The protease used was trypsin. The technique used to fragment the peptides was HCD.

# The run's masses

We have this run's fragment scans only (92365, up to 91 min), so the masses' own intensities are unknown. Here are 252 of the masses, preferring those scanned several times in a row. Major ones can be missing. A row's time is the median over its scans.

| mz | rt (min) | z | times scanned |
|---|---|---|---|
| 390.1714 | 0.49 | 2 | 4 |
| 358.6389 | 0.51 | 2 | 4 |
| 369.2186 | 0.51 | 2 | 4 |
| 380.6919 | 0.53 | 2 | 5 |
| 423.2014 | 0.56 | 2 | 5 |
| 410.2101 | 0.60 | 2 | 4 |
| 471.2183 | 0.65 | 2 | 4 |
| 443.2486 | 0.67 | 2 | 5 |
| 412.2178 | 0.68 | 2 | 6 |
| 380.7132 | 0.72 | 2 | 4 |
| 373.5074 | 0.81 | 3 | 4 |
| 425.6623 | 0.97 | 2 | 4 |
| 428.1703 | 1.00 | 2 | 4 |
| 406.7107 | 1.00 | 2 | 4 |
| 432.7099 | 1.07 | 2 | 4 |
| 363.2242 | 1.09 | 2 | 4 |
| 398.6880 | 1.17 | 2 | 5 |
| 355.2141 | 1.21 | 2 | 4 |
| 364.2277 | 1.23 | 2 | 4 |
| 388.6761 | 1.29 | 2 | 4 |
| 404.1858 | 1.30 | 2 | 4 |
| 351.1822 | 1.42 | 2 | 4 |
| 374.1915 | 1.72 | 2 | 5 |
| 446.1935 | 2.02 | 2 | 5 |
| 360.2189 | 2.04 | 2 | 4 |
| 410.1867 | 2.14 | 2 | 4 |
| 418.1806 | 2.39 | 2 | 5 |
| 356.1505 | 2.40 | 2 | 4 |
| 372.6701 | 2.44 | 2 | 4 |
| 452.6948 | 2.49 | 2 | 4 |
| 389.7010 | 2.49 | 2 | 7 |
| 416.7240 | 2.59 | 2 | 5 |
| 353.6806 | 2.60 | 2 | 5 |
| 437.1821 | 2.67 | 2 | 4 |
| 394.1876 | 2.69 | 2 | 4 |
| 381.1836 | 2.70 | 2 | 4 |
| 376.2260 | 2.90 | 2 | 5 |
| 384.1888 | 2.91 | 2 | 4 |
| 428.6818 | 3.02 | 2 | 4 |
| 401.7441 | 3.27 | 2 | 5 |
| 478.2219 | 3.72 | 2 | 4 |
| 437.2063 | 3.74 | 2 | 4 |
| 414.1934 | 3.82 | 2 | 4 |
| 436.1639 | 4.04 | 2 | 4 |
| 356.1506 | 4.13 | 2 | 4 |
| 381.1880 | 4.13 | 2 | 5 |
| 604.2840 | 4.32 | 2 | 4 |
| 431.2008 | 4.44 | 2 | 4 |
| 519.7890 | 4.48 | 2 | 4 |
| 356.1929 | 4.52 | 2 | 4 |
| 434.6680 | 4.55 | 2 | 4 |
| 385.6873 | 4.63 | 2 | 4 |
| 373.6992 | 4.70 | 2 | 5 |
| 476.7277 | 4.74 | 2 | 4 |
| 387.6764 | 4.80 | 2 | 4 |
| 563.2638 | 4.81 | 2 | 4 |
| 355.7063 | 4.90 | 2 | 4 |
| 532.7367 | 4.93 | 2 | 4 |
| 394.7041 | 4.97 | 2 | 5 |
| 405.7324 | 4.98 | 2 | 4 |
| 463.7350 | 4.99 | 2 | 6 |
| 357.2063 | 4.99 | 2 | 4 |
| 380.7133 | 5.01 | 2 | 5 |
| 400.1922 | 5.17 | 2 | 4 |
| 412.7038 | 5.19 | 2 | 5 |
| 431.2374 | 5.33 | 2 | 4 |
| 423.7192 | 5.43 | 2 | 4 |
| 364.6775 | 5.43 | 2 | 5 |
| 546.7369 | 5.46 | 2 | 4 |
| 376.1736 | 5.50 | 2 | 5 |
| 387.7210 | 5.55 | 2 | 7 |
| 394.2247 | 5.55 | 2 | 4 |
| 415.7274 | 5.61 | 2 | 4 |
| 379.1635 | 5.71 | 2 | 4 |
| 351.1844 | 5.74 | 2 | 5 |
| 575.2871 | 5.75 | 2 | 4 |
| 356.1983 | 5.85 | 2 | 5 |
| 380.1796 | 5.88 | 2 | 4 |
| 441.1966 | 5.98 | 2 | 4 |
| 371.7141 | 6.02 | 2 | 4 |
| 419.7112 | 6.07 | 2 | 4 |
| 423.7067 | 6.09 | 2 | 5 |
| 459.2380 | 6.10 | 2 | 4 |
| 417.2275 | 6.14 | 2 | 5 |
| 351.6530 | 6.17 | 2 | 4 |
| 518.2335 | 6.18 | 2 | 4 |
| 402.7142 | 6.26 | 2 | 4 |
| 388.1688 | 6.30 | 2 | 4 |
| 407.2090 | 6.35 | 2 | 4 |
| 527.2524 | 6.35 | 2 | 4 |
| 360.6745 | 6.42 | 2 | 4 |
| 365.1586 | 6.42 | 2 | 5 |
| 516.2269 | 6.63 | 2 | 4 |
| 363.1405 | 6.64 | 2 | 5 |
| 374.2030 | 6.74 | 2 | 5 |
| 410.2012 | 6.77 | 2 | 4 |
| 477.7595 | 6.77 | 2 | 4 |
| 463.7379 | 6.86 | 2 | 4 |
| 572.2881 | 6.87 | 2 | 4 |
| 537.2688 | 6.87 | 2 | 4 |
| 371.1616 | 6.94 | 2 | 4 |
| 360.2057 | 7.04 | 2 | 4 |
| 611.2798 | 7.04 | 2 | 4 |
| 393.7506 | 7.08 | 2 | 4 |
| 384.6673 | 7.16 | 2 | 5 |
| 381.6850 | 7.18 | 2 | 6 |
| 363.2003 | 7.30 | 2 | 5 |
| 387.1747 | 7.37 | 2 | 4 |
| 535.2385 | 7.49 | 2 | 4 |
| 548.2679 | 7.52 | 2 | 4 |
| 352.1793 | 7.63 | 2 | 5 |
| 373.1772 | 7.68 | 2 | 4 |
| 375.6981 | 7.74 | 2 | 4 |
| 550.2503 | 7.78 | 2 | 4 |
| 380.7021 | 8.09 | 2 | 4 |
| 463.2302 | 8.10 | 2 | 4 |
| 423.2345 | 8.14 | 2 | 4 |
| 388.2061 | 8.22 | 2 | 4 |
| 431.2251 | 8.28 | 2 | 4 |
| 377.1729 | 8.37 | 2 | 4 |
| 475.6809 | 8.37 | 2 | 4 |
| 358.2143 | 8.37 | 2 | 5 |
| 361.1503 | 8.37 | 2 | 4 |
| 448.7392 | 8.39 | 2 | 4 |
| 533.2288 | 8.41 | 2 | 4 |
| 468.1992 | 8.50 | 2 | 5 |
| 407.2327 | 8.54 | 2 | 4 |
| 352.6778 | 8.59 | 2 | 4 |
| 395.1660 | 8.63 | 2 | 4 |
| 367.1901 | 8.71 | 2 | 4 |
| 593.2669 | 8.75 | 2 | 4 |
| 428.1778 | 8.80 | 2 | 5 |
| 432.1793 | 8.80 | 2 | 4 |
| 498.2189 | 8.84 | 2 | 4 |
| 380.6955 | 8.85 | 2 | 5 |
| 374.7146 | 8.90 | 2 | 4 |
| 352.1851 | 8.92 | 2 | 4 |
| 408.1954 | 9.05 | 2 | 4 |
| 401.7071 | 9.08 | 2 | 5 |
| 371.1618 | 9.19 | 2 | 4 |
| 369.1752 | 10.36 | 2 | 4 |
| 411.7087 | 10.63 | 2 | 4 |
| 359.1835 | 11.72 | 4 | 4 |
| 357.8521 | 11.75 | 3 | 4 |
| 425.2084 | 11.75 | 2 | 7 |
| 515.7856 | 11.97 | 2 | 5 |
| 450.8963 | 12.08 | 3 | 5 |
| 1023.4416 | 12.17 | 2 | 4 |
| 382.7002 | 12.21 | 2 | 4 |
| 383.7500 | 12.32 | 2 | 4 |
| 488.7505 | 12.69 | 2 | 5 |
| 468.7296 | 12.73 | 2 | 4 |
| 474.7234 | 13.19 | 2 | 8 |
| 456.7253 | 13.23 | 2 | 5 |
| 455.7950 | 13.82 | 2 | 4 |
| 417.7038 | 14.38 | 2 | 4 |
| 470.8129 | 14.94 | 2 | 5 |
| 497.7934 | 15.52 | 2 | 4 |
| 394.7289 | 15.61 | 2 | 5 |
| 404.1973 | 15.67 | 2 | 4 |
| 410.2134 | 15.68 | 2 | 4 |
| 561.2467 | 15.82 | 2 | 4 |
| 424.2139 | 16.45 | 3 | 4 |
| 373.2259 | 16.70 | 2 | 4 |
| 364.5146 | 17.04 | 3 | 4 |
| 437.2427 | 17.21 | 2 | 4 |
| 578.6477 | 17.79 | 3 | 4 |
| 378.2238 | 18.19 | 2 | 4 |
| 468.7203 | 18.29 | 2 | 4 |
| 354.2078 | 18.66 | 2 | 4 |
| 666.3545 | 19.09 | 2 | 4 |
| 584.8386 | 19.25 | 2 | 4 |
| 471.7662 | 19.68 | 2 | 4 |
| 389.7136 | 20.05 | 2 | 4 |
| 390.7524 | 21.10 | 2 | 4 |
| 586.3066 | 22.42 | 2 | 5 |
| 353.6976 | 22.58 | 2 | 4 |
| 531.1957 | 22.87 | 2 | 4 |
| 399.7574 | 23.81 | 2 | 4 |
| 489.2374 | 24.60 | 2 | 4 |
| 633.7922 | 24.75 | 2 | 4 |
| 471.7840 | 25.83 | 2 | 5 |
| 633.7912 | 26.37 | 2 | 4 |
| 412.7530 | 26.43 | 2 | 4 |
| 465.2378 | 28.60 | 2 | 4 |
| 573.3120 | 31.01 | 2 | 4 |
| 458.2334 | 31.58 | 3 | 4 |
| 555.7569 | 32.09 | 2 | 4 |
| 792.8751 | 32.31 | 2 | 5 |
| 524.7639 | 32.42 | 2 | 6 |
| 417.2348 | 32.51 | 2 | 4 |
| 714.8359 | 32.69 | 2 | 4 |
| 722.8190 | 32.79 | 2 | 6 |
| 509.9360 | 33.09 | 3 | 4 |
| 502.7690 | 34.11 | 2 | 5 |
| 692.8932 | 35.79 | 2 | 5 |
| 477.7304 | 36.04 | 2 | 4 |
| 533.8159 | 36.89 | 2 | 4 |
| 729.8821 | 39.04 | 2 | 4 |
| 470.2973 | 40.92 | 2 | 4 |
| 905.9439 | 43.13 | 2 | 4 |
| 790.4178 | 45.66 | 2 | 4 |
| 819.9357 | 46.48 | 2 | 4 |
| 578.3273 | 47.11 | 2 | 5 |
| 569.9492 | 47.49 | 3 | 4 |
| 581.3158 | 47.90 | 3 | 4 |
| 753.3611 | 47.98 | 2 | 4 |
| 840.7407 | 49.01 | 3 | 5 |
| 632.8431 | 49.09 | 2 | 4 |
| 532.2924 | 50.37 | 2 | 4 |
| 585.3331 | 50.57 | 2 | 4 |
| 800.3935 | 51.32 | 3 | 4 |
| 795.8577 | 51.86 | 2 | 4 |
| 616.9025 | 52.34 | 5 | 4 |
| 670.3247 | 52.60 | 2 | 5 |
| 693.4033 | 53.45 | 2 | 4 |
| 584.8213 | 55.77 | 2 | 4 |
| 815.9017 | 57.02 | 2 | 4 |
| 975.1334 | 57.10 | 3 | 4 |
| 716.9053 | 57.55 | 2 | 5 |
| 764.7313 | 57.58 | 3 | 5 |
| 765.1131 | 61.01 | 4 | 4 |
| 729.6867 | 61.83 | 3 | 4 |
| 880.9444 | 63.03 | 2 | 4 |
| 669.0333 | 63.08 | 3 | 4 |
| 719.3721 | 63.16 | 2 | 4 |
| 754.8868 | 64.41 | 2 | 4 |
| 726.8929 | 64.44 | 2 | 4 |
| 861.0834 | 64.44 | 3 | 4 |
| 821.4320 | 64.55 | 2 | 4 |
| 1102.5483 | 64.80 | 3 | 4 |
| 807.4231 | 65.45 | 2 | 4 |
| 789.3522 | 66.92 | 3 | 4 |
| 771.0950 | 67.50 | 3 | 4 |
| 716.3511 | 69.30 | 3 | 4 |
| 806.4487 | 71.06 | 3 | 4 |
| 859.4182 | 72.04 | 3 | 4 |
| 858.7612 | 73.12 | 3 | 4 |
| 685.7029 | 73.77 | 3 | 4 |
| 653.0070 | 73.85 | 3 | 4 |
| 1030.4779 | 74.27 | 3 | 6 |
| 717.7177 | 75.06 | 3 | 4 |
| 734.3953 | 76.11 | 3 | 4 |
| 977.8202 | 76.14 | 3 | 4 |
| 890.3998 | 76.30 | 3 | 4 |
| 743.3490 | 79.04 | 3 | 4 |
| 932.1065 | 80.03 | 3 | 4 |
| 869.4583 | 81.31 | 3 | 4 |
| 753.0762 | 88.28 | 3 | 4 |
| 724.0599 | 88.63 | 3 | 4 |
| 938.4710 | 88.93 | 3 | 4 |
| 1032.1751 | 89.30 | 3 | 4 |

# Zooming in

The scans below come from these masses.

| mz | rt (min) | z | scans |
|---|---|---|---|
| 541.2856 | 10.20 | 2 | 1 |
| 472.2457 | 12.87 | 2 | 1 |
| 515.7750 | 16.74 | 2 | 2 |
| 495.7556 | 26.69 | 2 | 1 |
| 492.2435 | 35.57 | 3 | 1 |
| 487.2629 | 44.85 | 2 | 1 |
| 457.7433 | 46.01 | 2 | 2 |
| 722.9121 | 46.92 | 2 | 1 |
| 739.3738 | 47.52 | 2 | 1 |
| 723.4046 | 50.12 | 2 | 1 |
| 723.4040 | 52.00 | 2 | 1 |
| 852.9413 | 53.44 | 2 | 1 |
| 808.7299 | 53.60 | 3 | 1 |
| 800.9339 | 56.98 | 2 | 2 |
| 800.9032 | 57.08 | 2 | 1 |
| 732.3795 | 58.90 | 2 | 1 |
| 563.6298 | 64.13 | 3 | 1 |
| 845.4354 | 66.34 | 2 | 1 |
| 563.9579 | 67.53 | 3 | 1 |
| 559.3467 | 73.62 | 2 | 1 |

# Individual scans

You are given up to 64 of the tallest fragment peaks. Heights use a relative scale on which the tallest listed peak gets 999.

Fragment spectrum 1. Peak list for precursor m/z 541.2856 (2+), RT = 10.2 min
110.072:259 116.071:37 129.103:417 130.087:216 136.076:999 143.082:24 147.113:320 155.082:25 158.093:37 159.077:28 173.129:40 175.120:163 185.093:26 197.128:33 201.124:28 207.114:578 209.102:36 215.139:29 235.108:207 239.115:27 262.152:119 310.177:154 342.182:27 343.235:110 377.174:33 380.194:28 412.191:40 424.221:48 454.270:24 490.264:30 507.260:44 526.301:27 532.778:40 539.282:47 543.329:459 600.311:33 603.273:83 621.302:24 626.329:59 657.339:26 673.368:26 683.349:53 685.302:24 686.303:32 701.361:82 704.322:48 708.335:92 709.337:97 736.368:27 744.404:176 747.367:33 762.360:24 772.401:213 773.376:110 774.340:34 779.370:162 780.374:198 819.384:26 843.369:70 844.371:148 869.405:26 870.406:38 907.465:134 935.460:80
Suggested sequence: RGSIEGTAYK (prob. 0.99)
Fragment annotation: 129.103 [y1-H2O], 130.087 [y1-NH3], 136.076 [immonium Y], 147.113 [y1], 310.177 [y2], 342.182 [b7-H2O++], 532.778 [parent-NH3++], 539.282 [y5], 600.311 [b6], 673.368 [a7], 683.349 [b7-H2O], 701.361 [b7], 744.404 [a8], 772.401 [b8], 907.465 [y9-H2O], 935.460 [b9]

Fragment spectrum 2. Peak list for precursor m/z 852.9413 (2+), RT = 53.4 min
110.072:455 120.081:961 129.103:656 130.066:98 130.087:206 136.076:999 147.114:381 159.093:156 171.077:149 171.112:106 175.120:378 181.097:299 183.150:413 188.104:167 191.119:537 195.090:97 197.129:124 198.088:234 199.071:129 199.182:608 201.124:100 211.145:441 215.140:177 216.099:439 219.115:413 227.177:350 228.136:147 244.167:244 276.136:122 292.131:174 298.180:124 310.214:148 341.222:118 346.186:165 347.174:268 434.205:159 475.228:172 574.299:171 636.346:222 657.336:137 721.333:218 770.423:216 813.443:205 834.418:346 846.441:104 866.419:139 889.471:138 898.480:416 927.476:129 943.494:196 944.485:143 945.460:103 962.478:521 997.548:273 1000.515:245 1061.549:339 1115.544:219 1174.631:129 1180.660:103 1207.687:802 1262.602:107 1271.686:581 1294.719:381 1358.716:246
Suggested sequence: AFQSPLVQLM(+15.99)VENGR (prob. 0.99)
Fragment annotation: 120.081 [immonium F], 175.120 [y1], 191.119 [a2], 219.115 [b2], 298.180 [int SPL], 310.214 [int PLV], 341.222 [int LVQ], 346.186 [y3], 347.174 [b3], 434.205 [b4], 475.228 [y4], 574.299 [y5], 636.346 [y11++], 657.336 [y6-CH4SO], 721.333 [y6], 770.423 [y7-CH4SO], 834.418 [y7], 898.480 [y8-CH4SO], 962.478 [y8], 997.548 [y9-CH4SO], 1061.549 [y9], 1174.631 [y10], 1207.687 [y11-CH4SO], 1271.686 [y11], 1294.719 [y12-CH4SO], 1358.716 [y12]

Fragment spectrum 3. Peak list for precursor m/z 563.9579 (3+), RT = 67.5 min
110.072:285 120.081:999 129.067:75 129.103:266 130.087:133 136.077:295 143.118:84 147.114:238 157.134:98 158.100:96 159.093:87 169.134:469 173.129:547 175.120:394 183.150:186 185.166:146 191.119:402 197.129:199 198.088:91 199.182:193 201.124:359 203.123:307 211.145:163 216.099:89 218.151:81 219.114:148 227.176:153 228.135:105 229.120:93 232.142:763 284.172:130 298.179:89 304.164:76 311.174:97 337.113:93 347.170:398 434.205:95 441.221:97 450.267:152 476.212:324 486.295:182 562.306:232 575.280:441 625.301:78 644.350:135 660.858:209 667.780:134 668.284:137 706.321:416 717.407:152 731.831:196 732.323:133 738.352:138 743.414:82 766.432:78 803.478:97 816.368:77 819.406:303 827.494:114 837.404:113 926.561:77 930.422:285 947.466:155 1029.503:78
Against scan 2, this peptide measures about 15.02 Da lighter. Recurring here: scan 2's b2, b3, b4 and y1. Shifted by that mass: scan 2's y6 to 706.321, y7 to 819.406, y8 to 947.466.
Suggested sequence: AFQSPLVQLMVEN(+0.98)GR (prob. 0.99)
Fragment annotation: 120.081 [immonium F], 175.120 [y1], 183.150 [int PL-CO], 191.119 [a2], 198.088 [int QS-H2O], 201.124 [int VE-CO], 211.145 [int PL], 216.099 [int QS], 219.114 [b2], 228.135 [int VQ], 229.120 [int VE], 232.142 [y2], 298.179 [int SPL], 347.170 [b3], 434.205 [b4], 476.212 [y4], 575.280 [y5], 706.321 [y6], 743.414 [b7], 819.406 [y7], 947.466 [y8], 1029.503 [y9-NH3]

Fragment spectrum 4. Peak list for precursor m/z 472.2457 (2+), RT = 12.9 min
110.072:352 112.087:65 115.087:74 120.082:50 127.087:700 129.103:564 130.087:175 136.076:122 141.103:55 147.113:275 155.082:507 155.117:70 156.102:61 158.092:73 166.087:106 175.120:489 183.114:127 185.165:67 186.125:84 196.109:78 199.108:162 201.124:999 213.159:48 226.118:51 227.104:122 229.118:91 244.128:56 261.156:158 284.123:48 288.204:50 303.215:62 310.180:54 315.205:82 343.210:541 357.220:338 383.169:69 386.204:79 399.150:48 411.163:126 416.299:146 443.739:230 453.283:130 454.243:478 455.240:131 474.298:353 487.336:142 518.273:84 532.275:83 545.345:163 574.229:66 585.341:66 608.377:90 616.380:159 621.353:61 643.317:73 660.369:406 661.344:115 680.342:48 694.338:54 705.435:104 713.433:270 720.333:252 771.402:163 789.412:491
Suggested sequence: GPEDELRK (prob. 0.99)
Fragment annotation: 112.087 [immonium R-NH3], 127.087 [a2], 129.103 [y1-H2O], 130.087 [y1-NH3], 147.113 [y1], 155.082 [b2], 284.123 [b3], 303.215 [y2], 386.204 [y6-H2O++], 399.150 [b4], 416.299 [y3], 443.739 [y7++], 545.345 [y4], 660.369 [y5], 771.402 [y6-H2O], 789.412 [y6]

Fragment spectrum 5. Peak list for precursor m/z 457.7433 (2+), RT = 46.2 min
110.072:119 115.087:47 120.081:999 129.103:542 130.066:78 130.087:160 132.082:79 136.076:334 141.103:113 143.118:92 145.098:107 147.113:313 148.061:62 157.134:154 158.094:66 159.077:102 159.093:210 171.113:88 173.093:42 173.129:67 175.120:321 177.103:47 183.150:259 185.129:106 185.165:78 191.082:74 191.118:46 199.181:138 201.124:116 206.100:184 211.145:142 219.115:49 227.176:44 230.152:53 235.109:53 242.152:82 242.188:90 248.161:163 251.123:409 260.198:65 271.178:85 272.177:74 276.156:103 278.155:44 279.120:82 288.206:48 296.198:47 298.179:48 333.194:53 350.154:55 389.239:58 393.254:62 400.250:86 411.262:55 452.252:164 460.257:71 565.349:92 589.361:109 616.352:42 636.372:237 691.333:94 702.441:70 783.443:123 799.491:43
Suggested sequence: MFAIGFTK (prob. 0.99)
Fragment annotation: 120.081 [immonium F], 129.103 [y1-H2O], 130.087 [y1-NH3], 147.113 [y1], 230.152 [y2-H2O], 242.152 [int AIG], 248.161 [y2], 251.123 [a2], 279.120 [b2], 350.154 [b3], 452.252 [y4], 636.372 [y6], 783.443 [y7]

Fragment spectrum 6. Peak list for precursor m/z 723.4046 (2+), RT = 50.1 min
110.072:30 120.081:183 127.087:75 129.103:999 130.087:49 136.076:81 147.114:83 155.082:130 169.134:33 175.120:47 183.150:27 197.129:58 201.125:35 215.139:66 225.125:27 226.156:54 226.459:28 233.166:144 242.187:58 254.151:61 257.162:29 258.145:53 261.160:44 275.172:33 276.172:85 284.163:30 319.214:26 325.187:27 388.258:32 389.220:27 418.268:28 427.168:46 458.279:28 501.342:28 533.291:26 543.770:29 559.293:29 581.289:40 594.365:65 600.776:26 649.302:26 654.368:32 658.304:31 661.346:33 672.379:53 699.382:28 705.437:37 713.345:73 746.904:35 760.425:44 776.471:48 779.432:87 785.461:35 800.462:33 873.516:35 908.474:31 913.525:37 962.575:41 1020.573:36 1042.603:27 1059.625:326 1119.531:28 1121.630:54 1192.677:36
Suggested sequence: GPVATFIVQN(+0.98)GTLK (prob. 0.99)
Fragment annotation: 120.081 [immonium F], 127.087 [a2], 129.103 [y1-H2O], 130.087 [y1-NH3], 147.114 [y1], 155.082 [b2], 226.156 [a3], 242.187 [y2-H2O], 254.151 [b3], 325.187 [b4], 418.268 [y4], 533.291 [y5], 661.346 [y6], 760.425 [y7], 785.461 [b8], 873.516 [y8], 913.525 [b9], 1020.573 [y9], 1121.630 [y10], 1192.677 [y11]

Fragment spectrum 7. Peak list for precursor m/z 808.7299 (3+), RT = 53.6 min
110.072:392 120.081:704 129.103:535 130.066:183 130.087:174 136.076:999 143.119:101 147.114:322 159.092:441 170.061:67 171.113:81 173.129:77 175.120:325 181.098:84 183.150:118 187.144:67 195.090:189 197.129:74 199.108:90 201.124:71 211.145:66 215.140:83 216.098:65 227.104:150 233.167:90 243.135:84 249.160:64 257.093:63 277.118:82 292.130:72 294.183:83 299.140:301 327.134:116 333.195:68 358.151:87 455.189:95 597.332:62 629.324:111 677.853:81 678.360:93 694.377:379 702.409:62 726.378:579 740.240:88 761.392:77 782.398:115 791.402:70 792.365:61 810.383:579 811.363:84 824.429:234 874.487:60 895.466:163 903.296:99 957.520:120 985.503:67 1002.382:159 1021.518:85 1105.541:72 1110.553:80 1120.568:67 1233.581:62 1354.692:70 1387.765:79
Suggested sequence: YYQFELEPPHVM(+15.99)ITATAAGNR (prob. 0.99)
Fragment annotation: 110.072 [immonium H], 120.081 [immonium F], 136.076 [immonium Y], 175.120 [y1], 187.144 [int IT-CO], 197.129 [int IT-H2O], 199.108 [int EP-CO], 215.140 [int IT], 227.104 [int EP], 243.135 [int EL], 277.118 [int FE], 292.130 [int YQ], 299.140 [a2], 327.134 [b2], 455.189 [b3], 629.324 [y12++], 677.853 [y13++], 678.360 [y13++ 13C], 694.377 [y14-CH4SO++], 726.378 [y14++], 761.392 [y8], 782.398 [y15-NH3++], 874.487 [y9], 957.520 [y10-CH4SO], 985.503 [y18++], 1021.518 [y10], 1120.568 [y11], 1354.692 [y13]

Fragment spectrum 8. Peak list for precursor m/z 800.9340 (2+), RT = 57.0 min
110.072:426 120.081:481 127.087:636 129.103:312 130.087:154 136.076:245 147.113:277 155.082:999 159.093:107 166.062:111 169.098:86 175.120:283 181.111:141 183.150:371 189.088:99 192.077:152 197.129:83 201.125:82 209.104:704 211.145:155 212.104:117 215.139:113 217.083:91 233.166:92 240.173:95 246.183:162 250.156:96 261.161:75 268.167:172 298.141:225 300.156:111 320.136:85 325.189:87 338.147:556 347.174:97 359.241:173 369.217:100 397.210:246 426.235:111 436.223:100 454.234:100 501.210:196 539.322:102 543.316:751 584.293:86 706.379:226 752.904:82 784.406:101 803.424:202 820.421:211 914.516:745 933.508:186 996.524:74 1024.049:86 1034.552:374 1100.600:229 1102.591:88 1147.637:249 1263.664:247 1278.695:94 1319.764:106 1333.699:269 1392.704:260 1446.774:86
Suggested sequence: GPLGELTLNYPAEVK (prob. 0.99)
Fragment annotation: 127.087 [a2], 129.103 [y1-H2O], 130.087 [y1-NH3], 136.076 [immonium Y], 147.113 [y1], 155.082 [b2], 240.173 [a3], 246.183 [y2], 250.156 [b3-H2O], 268.167 [b3], 298.141 [int PAE], 300.156 [int LGE], 325.189 [b4], 397.210 [int PLGE], 426.235 [a5], 436.223 [b5-H2O], 454.234 [b5], 543.316 [y5], 706.379 [y6], 820.421 [y7], 933.508 [y8], 1034.552 [y9], 1147.637 [y10], 1333.699 [y12], 1446.774 [y13]
Probable co-eluting peptide: AHEYWPLVMDIAR, charge 2, m/z 800.90; its peaks: 175.120 [y1], 209.104 [b2], 338.147 [b3], 359.241 [y3], 501.210 [b4], 914.516 [y8], 1100.600 [y9], 1263.664 [y10], 1392.704 [y11]

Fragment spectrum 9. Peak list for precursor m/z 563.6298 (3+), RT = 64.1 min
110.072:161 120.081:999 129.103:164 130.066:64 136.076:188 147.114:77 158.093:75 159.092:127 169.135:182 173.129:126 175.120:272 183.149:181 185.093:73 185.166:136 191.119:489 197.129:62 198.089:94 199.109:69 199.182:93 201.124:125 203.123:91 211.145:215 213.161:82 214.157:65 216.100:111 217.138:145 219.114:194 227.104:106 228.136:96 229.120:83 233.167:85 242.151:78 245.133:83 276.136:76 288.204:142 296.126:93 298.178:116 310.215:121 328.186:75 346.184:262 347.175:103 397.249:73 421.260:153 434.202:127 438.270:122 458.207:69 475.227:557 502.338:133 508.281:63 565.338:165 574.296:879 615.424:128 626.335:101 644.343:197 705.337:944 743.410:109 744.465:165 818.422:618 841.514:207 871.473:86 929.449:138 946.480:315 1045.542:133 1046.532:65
Against scan 3, the neutral mass is about 0.98 Da lighter. Recurring here: that scan's b2, b3, b4, b7 and y1. Moved by the same mass: scan 3's y4 to 475.227, y5 to 574.296, y6 to 705.337, y7 to 818.422, y8 to 946.480.
Suggested sequence: AFQSPLVQLMVENGR (prob. 0.99)
Fragment annotation: 120.081 [immonium F], 158.093 [y1-NH3], 175.120 [y1], 183.149 [int PL-CO], 185.093 [int SP], 185.166 [int LV-CO], 191.119 [a2], 198.089 [int QS-H2O], 201.124 [int VE-CO], 211.145 [int PL], 213.161 [int LV], 214.157 [int QL-CO], 216.100 [int QS], 217.138 [int LM-CO], 219.114 [b2], 228.136 [int VQ], 229.120 [int VE], 242.151 [int QL], 245.133 [int LM], 276.136 [int FQ], 298.178 [int SPL], 310.215 [int PLV], 346.184 [y3], 347.175 [b3], 397.249 [int SPLV], 434.202 [b4], 438.270 [int PLVQ], 458.207 [y4-NH3], 475.227 [y4], 574.296 [y5], 626.335 [b6-H2O], 644.343 [b6], 705.337 [y6], 743.410 [b7], 818.422 [y7], 871.473 [b8], 929.449 [y8-NH3], 946.480 [y8], 1045.542 [y9]

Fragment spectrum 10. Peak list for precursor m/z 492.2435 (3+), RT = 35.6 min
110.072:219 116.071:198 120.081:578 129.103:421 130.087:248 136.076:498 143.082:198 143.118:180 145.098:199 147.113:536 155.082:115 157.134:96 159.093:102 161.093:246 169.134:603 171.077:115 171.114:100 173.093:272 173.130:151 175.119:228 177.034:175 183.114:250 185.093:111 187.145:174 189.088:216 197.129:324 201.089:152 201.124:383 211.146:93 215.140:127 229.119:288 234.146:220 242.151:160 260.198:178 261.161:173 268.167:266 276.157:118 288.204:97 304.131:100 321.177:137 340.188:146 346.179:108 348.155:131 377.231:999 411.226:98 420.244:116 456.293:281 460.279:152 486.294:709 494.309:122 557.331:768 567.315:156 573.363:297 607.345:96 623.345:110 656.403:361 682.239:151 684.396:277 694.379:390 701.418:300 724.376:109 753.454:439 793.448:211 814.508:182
Suggested sequence: NDHGEELLFVSSK (prob. 0.99)
Fragment annotation: 110.072 [immonium H], 120.081 [immonium F], 129.103 [y1-H2O], 130.087 [y1-NH3], 147.113 [y1], 161.093 [y3++], 234.146 [y2], 321.177 [y3], 420.244 [y4], 567.315 [y5], 682.239 [b6]
Probable co-eluting peptide: IDPVAPLEK, charge 2, m/z 491.28; its peaks: 229.119 [b2], 276.157 [y2], 486.294 [y4], 557.331 [y5], 656.403 [y6], 753.454 [y7]

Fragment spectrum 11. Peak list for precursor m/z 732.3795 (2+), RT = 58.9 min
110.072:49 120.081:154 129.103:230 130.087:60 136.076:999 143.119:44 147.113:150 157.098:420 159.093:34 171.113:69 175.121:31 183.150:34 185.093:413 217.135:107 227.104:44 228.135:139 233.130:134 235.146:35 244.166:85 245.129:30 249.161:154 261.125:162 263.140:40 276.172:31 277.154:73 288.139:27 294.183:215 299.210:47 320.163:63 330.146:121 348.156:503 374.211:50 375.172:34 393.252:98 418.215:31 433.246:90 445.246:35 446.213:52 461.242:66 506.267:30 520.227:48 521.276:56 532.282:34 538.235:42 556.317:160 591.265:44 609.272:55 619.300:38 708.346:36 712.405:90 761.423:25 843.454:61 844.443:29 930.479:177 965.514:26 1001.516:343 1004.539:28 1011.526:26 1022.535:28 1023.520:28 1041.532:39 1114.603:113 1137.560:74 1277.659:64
Suggested sequence: SPYIASMGVYVFK isolated at M+2 (prob. 0.99)
Fragment annotation: 120.081 [immonium F], 129.103 [y1-H2O], 130.087 [y1-NH3], 136.076 [immonium Y], 147.113 [y1], 157.098 [a2], 185.093 [b2], 233.130 [int PY-CO], 235.146 [int VY-CO], 261.125 [int PY], 263.140 [int VY], 276.172 [y2-H2O], 277.154 [y2-NH3], 288.139 [int MGV], 294.183 [y2], 320.163 [a3], 330.146 [b3-H2O], 348.156 [b3], 374.211 [int PYI], 375.172 [int SMGV], 393.252 [y3], 433.246 [a4], 445.246 [int PYIA], 461.242 [b4], 532.282 [b5], 556.317 [y4], 712.405 [y6], 843.454 [y7], 930.479 [y8], 1001.516 [y9], 1114.603 [y10], 1277.659 [y11]

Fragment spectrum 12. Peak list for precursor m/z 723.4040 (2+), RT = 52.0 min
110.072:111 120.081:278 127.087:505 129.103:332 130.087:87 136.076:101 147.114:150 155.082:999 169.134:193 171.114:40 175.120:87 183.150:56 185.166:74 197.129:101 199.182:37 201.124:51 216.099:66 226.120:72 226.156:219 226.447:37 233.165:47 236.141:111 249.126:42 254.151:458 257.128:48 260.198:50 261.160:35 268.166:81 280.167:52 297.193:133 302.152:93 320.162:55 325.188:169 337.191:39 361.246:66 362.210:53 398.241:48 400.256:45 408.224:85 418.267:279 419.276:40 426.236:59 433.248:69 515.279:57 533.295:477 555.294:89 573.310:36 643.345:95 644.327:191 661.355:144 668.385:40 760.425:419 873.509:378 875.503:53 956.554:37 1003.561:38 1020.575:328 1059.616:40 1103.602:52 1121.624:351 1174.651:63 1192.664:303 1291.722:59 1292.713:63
Same precursor as scan 6, but 2 min later. The peaks in common include scan 6's y4, y5, y6, y7, y8, y9, y10 and y11.
Suggested sequence: GPVATFIVQN(+0.98)GTLK (prob. 0.99)
Fragment annotation: 120.081 [immonium F], 127.087 [a2], 129.103 [y1-H2O], 130.087 [y1-NH3], 147.114 [y1], 155.082 [b2], 169.134 [int PV-CO], 171.114 [int VA], 197.129 [int PV], 226.156 [a3], 233.165 [int FI-CO], 236.141 [b3-H2O], 249.126 [int TF], 254.151 [b3], 260.198 [y2], 261.160 [int FI], 268.166 [int PVA], 297.193 [a4], 302.152 [int ATF-H2O], 320.162 [int ATF], 325.188 [b4], 361.246 [y3], 362.210 [int TFI], 398.241 [a5], 400.256 [y4-H2O], 408.224 [b5-H2O], 418.267 [y4], 426.236 [b5], 433.248 [int ATFI], 533.295 [y5], 555.294 [b6-H2O], 573.310 [b6], 643.345 [y6-H2O], 644.327 [y6-NH3], 661.355 [y6], 668.385 [b7-H2O], 760.425 [y7], 873.509 [y8], 1020.575 [y9], 1121.624 [y10], 1174.651 [y11-H2O], 1192.664 [y11], 1291.722 [y12]

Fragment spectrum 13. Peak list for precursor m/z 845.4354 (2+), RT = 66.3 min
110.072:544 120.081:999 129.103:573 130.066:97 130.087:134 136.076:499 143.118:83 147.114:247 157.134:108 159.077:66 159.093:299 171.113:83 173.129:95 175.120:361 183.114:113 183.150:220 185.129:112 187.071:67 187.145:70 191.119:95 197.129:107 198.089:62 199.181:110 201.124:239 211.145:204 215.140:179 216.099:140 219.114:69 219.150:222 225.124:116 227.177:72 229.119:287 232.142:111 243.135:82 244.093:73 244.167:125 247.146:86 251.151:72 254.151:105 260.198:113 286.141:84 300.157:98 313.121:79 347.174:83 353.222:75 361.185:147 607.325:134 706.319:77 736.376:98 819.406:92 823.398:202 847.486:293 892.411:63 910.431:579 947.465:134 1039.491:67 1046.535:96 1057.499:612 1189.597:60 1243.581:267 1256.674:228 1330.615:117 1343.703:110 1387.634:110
Suggested sequence: AFQSPLVQLMVEN(+0.98)GR (prob. 0.35)
Fragment annotation: 120.081 [immonium F], 175.120 [y1], 191.119 [a2], 219.114 [b2], 232.142 [y2], 347.174 [b3], 706.319 [y6], 819.406 [y7], 947.465 [y8], 1046.535 [y9], 1256.674 [y11], 1343.703 [b12]

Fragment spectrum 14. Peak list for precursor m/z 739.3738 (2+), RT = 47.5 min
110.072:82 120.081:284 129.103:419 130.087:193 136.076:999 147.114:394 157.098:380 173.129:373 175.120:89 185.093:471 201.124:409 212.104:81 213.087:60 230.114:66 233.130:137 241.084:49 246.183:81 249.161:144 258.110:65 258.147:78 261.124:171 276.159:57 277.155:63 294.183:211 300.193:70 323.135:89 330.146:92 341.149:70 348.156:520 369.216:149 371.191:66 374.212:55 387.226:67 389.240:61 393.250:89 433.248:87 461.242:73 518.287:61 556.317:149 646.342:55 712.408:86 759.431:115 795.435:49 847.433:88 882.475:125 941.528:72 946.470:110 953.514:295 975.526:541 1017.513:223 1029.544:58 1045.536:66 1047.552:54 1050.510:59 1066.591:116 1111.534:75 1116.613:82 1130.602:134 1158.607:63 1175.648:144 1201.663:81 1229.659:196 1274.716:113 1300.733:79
Suggested sequence: SPYIASM(+15.99)GVYVFK (prob. 0.99)
Fragment annotation: 120.081 [immonium F], 129.103 [y1-H2O], 130.087 [y1-NH3], 136.076 [immonium Y], 147.114 [y1], 157.098 [a2], 185.093 [b2], 233.130 [int PY-CO], 261.124 [int PY], 277.155 [y2-NH3], 294.183 [y2], 330.146 [b3-H2O], 348.156 [b3], 374.212 [int PYI], 393.250 [y3], 433.248 [a4], 461.242 [b4], 556.317 [y4], 712.408 [y6], 882.475 [y8-CH4SO], 946.470 [y8], 953.514 [y9-CH4SO], 1017.513 [y9], 1066.591 [y10-CH4SO], 1130.602 [y10], 1229.659 [y11-CH4SO]

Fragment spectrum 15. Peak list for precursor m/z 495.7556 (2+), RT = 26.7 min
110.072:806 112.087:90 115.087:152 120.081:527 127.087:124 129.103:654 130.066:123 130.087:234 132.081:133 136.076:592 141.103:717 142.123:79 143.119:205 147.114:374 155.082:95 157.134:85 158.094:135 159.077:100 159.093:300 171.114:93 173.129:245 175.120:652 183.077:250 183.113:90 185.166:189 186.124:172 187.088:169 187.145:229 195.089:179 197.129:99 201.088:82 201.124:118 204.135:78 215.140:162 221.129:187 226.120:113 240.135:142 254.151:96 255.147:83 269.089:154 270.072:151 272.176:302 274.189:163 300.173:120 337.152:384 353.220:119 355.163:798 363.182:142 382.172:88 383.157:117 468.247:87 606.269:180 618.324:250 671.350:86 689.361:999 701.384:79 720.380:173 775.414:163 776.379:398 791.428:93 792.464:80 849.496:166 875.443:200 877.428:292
Suggested sequence: ITGIQDMGR (prob. 0.99)
Fragment annotation: 112.087 [immonium R-NH3], 158.094 [y1-NH3], 175.120 [y1], 187.145 [a2], 197.129 [b2-H2O], 215.140 [b2], 254.151 [b3-H2O], 363.182 [y3], 606.269 [y5], 776.379 [y7], 877.428 [y8]

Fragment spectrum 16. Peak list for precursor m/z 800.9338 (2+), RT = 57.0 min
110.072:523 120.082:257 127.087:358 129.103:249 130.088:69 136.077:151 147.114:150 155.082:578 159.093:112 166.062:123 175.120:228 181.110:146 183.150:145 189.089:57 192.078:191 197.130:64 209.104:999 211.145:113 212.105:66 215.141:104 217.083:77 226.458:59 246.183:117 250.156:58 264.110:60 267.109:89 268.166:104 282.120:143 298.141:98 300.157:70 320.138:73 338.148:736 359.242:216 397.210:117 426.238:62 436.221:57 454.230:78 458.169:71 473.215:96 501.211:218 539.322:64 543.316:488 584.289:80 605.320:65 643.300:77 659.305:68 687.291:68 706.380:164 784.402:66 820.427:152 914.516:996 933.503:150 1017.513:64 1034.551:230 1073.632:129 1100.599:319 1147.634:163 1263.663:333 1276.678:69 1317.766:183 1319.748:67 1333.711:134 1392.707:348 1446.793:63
The same precursor as scan 8 and at about the same time. The peaks in common include scan 8's y5, y6, y7, y8, y9, y10, y12 and y13.
Suggested sequence: GPLGELTLNYPAEVK (prob. 0.99)
Fragment annotation: 127.087 [a2], 129.103 [y1-H2O], 130.088 [y1-NH3], 136.077 [immonium Y], 147.114 [y1], 155.082 [b2], 246.183 [y2], 250.156 [b3-H2O], 268.166 [b3], 298.141 [int PAE], 300.157 [int LGE], 397.210 [int PLGE], 426.238 [a5], 436.221 [b5-H2O], 454.230 [b5], 543.316 [y5], 706.380 [y6], 820.427 [y7], 933.503 [y8], 1017.513 [y9-NH3], 1034.551 [y9], 1147.634 [y10], 1276.678 [y11], 1333.711 [y12], 1446.793 [y13]
Probable co-eluting peptide: AHEYWPLVMDIAR, charge 2, m/z 800.90; its peaks: 175.120 [y1], 209.104 [b2], 338.148 [b3], 359.242 [y3], 501.211 [b4], 687.291 [b5], 914.516 [y8], 1100.599 [y9], 1263.663 [y10], 1392.707 [y11]

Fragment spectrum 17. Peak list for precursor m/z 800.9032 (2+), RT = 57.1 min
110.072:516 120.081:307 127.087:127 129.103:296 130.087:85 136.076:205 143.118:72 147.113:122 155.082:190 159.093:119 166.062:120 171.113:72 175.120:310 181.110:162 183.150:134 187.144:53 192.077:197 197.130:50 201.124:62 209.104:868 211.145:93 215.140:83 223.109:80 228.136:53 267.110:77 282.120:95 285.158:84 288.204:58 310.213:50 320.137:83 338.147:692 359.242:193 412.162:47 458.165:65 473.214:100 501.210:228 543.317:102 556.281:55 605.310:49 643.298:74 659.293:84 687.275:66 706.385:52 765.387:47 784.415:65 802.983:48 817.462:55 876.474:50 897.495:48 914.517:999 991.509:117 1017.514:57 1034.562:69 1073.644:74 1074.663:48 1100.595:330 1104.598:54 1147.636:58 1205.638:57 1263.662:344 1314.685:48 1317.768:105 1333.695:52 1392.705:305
Suggested sequence: AHEYWPLVMDIAR (prob. 0.99)
Fragment annotation: 110.072 [immonium H], 136.076 [immonium Y], 159.093 [immonium W], 175.120 [y1], 181.110 [a2], 183.150 [int PL-CO], 209.104 [b2], 211.145 [int PL], 267.110 [int HE], 310.213 [int PLV], 320.137 [b3-H2O], 338.147 [b3], 359.242 [y3], 473.214 [a4], 501.210 [b4], 556.281 [int PLVMD], 605.310 [y5], 765.387 [y12++], 817.462 [y7], 897.495 [y8-NH3], 914.517 [y8], 1100.595 [y9], 1263.662 [y10], 1392.705 [y11]
Probable co-eluting peptide: GPLGELTLNYPAEVK, charge 2, m/z 800.93; its peaks: 147.113 [y1], 155.082 [b2], 543.317 [y5], 706.385 [y6], 1034.562 [y9], 1147.636 [y10]

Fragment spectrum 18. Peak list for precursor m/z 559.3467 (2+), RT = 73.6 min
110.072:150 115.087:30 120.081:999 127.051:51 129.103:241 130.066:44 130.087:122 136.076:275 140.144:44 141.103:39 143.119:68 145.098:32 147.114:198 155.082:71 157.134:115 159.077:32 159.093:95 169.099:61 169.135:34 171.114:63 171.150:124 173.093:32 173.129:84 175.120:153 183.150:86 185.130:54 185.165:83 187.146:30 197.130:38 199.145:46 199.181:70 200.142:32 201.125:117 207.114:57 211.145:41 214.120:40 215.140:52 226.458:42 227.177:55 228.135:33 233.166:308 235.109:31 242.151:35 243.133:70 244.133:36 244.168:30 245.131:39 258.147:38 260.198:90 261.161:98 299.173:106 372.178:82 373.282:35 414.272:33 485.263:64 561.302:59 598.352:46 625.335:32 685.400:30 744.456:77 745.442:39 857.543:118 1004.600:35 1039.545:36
Suggested sequence: LFLEELLLK (prob. 0.99)
Fragment annotation: 120.081 [immonium F], 129.103 [y1-H2O], 130.087 [y1-NH3], 147.114 [y1], 233.166 [a2], 260.198 [y2], 261.161 [b2], 372.178 [int LEE], 373.282 [y3], 485.263 [int LEEL], 744.456 [y6], 857.543 [y7], 1004.600 [y8]

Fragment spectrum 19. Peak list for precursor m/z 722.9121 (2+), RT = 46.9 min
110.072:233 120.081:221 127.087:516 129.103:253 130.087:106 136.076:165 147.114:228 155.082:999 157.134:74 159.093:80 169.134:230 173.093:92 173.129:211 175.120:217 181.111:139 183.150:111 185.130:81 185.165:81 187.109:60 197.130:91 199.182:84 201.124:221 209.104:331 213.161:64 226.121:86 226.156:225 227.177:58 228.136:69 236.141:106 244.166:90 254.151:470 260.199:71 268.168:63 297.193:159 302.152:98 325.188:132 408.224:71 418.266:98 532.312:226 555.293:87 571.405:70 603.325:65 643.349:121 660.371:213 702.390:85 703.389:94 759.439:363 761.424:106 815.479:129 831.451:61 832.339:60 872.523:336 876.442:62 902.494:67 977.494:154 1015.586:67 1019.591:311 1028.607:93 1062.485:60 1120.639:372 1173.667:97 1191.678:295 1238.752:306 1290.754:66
Compared with scan 12, this peptide measures about 0.98 Da lighter. Shared peaks include that scan's b2, b3, b4, y1, y2 and y4. Moved by the same mass: that scan's y5 to 532.312, y6 to 660.371, y7 to 759.439, y8 to 872.523, y9 to 1019.591.
Suggested sequence: GPVATFIVQNGTLK (prob. 0.99)
Fragment annotation: 120.081 [immonium F], 127.087 [a2], 129.103 [y1-H2O], 130.087 [y1-NH3], 147.114 [y1], 155.082 [b2], 169.134 [int PV-CO], 173.093 [int AT], 185.165 [int IV-CO], 197.130 [int PV], 213.161 [int IV], 226.156 [a3], 228.136 [int VQ], 236.141 [b3-H2O], 254.151 [b3], 260.199 [y2], 268.168 [int PVA], 297.193 [a4], 325.188 [b4], 408.224 [b5-H2O], 418.266 [y4], 532.312 [y5], 555.293 [b6-H2O], 643.349 [y6-NH3], 660.371 [y6], 759.439 [y7], 872.523 [y8], 1019.591 [y9], 1120.639 [y10], 1173.667 [y11-H2O], 1191.678 [y11], 1290.754 [y12]

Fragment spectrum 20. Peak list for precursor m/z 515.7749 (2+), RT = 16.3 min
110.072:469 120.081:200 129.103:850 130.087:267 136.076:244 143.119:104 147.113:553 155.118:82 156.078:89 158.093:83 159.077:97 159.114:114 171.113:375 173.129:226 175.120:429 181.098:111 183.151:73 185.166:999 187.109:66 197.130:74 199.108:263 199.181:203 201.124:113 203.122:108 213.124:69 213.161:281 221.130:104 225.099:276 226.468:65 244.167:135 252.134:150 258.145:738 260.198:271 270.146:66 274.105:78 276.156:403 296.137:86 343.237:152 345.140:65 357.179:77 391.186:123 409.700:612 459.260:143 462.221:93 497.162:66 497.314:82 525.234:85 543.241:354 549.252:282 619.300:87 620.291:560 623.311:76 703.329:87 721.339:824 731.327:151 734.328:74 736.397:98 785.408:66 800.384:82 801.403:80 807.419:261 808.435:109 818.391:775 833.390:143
Suggested sequence: VLPTASADEK (prob. 0.99)
Fragment annotation: 129.103 [y1-H2O], 130.087 [y1-NH3], 147.113 [y1], 159.077 [int AS], 171.113 [int PT-CO], 181.098 [int PT-H2O], 185.166 [a2], 199.108 [int PT], 213.161 [b2], 252.134 [int PTA-H2O], 258.145 [y2-H2O], 270.146 [int PTA], 274.105 [int SAD], 276.156 [y2], 345.140 [int ASAD], 357.179 [int PTAS], 391.186 [y3], 409.700 [y8++], 462.221 [y4], 543.241 [int PTASAD], 549.252 [y5], 620.291 [y6], 703.329 [y7-H2O], 721.339 [y7], 800.384 [y8-H2O], 818.391 [y8]

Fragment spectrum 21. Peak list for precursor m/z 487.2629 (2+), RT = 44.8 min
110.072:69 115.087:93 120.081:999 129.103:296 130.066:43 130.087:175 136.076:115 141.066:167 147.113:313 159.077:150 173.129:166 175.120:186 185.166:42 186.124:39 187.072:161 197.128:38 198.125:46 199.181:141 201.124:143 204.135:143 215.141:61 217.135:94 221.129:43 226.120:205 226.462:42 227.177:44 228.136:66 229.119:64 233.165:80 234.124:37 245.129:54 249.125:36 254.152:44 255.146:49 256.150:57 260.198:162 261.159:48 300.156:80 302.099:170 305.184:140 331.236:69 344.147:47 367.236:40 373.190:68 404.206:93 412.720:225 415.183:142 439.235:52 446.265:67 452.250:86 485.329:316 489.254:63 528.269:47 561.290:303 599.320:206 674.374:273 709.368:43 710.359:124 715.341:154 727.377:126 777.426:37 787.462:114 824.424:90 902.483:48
Suggested sequence: ADLIDDALK (prob. 0.99)
Fragment annotation: 129.103 [y1-H2O], 130.087 [y1-NH3], 147.113 [y1], 159.077 [a2], 187.072 [b2], 260.198 [y2], 300.156 [b3], 302.099 [int DDA], 331.236 [y3], 344.147 [int IDD], 415.183 [int IDDA], 446.265 [y4], 528.269 [b5], 561.290 [y5], 674.374 [y6], 787.462 [y7], 902.483 [y8]
Probable co-eluting peptide: FPQFFTGK, charge 2, m/z 486.25; its peaks: 204.135 [y2], 245.129 [b2], 305.184 [y3], 373.190 [b3], 452.250 [y4], 599.320 [y5], 727.377 [y6]

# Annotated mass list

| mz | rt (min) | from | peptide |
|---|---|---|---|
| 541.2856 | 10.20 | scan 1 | RGSIEGTAYK |
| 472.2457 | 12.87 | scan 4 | GPEDELRK |
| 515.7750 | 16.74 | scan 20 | VLPTASADEK |
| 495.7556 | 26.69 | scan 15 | ITGIQDMGR |
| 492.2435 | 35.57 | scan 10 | NDHGEELLFVSSK |
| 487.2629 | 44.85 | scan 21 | ADLIDDALK |
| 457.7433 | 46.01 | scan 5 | MFAIGFTK |
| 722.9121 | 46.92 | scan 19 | GPVATFIVQNGTLK |
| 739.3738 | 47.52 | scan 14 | SPYIASM(+15.99)GVYVFK |
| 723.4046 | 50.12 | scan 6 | GPVATFIVQN(+0.98)GTLK |
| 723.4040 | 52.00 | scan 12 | GPVATFIVQN(+0.98)GTLK |
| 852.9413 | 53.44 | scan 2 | AFQSPLVQLM(+15.99)VENGR |
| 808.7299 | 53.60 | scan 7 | YYQFELEPPHVM(+15.99)ITATAAGNR |
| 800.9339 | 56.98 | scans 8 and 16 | GPLGELTLNYPAEVK |
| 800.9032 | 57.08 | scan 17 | AHEYWPLVMDIAR |
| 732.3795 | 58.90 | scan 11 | SPYIASMGVYVFK isolated at M+2 |
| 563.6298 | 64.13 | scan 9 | AFQSPLVQLMVENGR |
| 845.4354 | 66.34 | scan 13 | AFQSPLVQLMVEN(+0.98)GR (only a guess) |
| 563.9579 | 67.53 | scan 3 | AFQSPLVQLMVEN(+0.98)GR |
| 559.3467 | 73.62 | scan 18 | LFLEELLLK |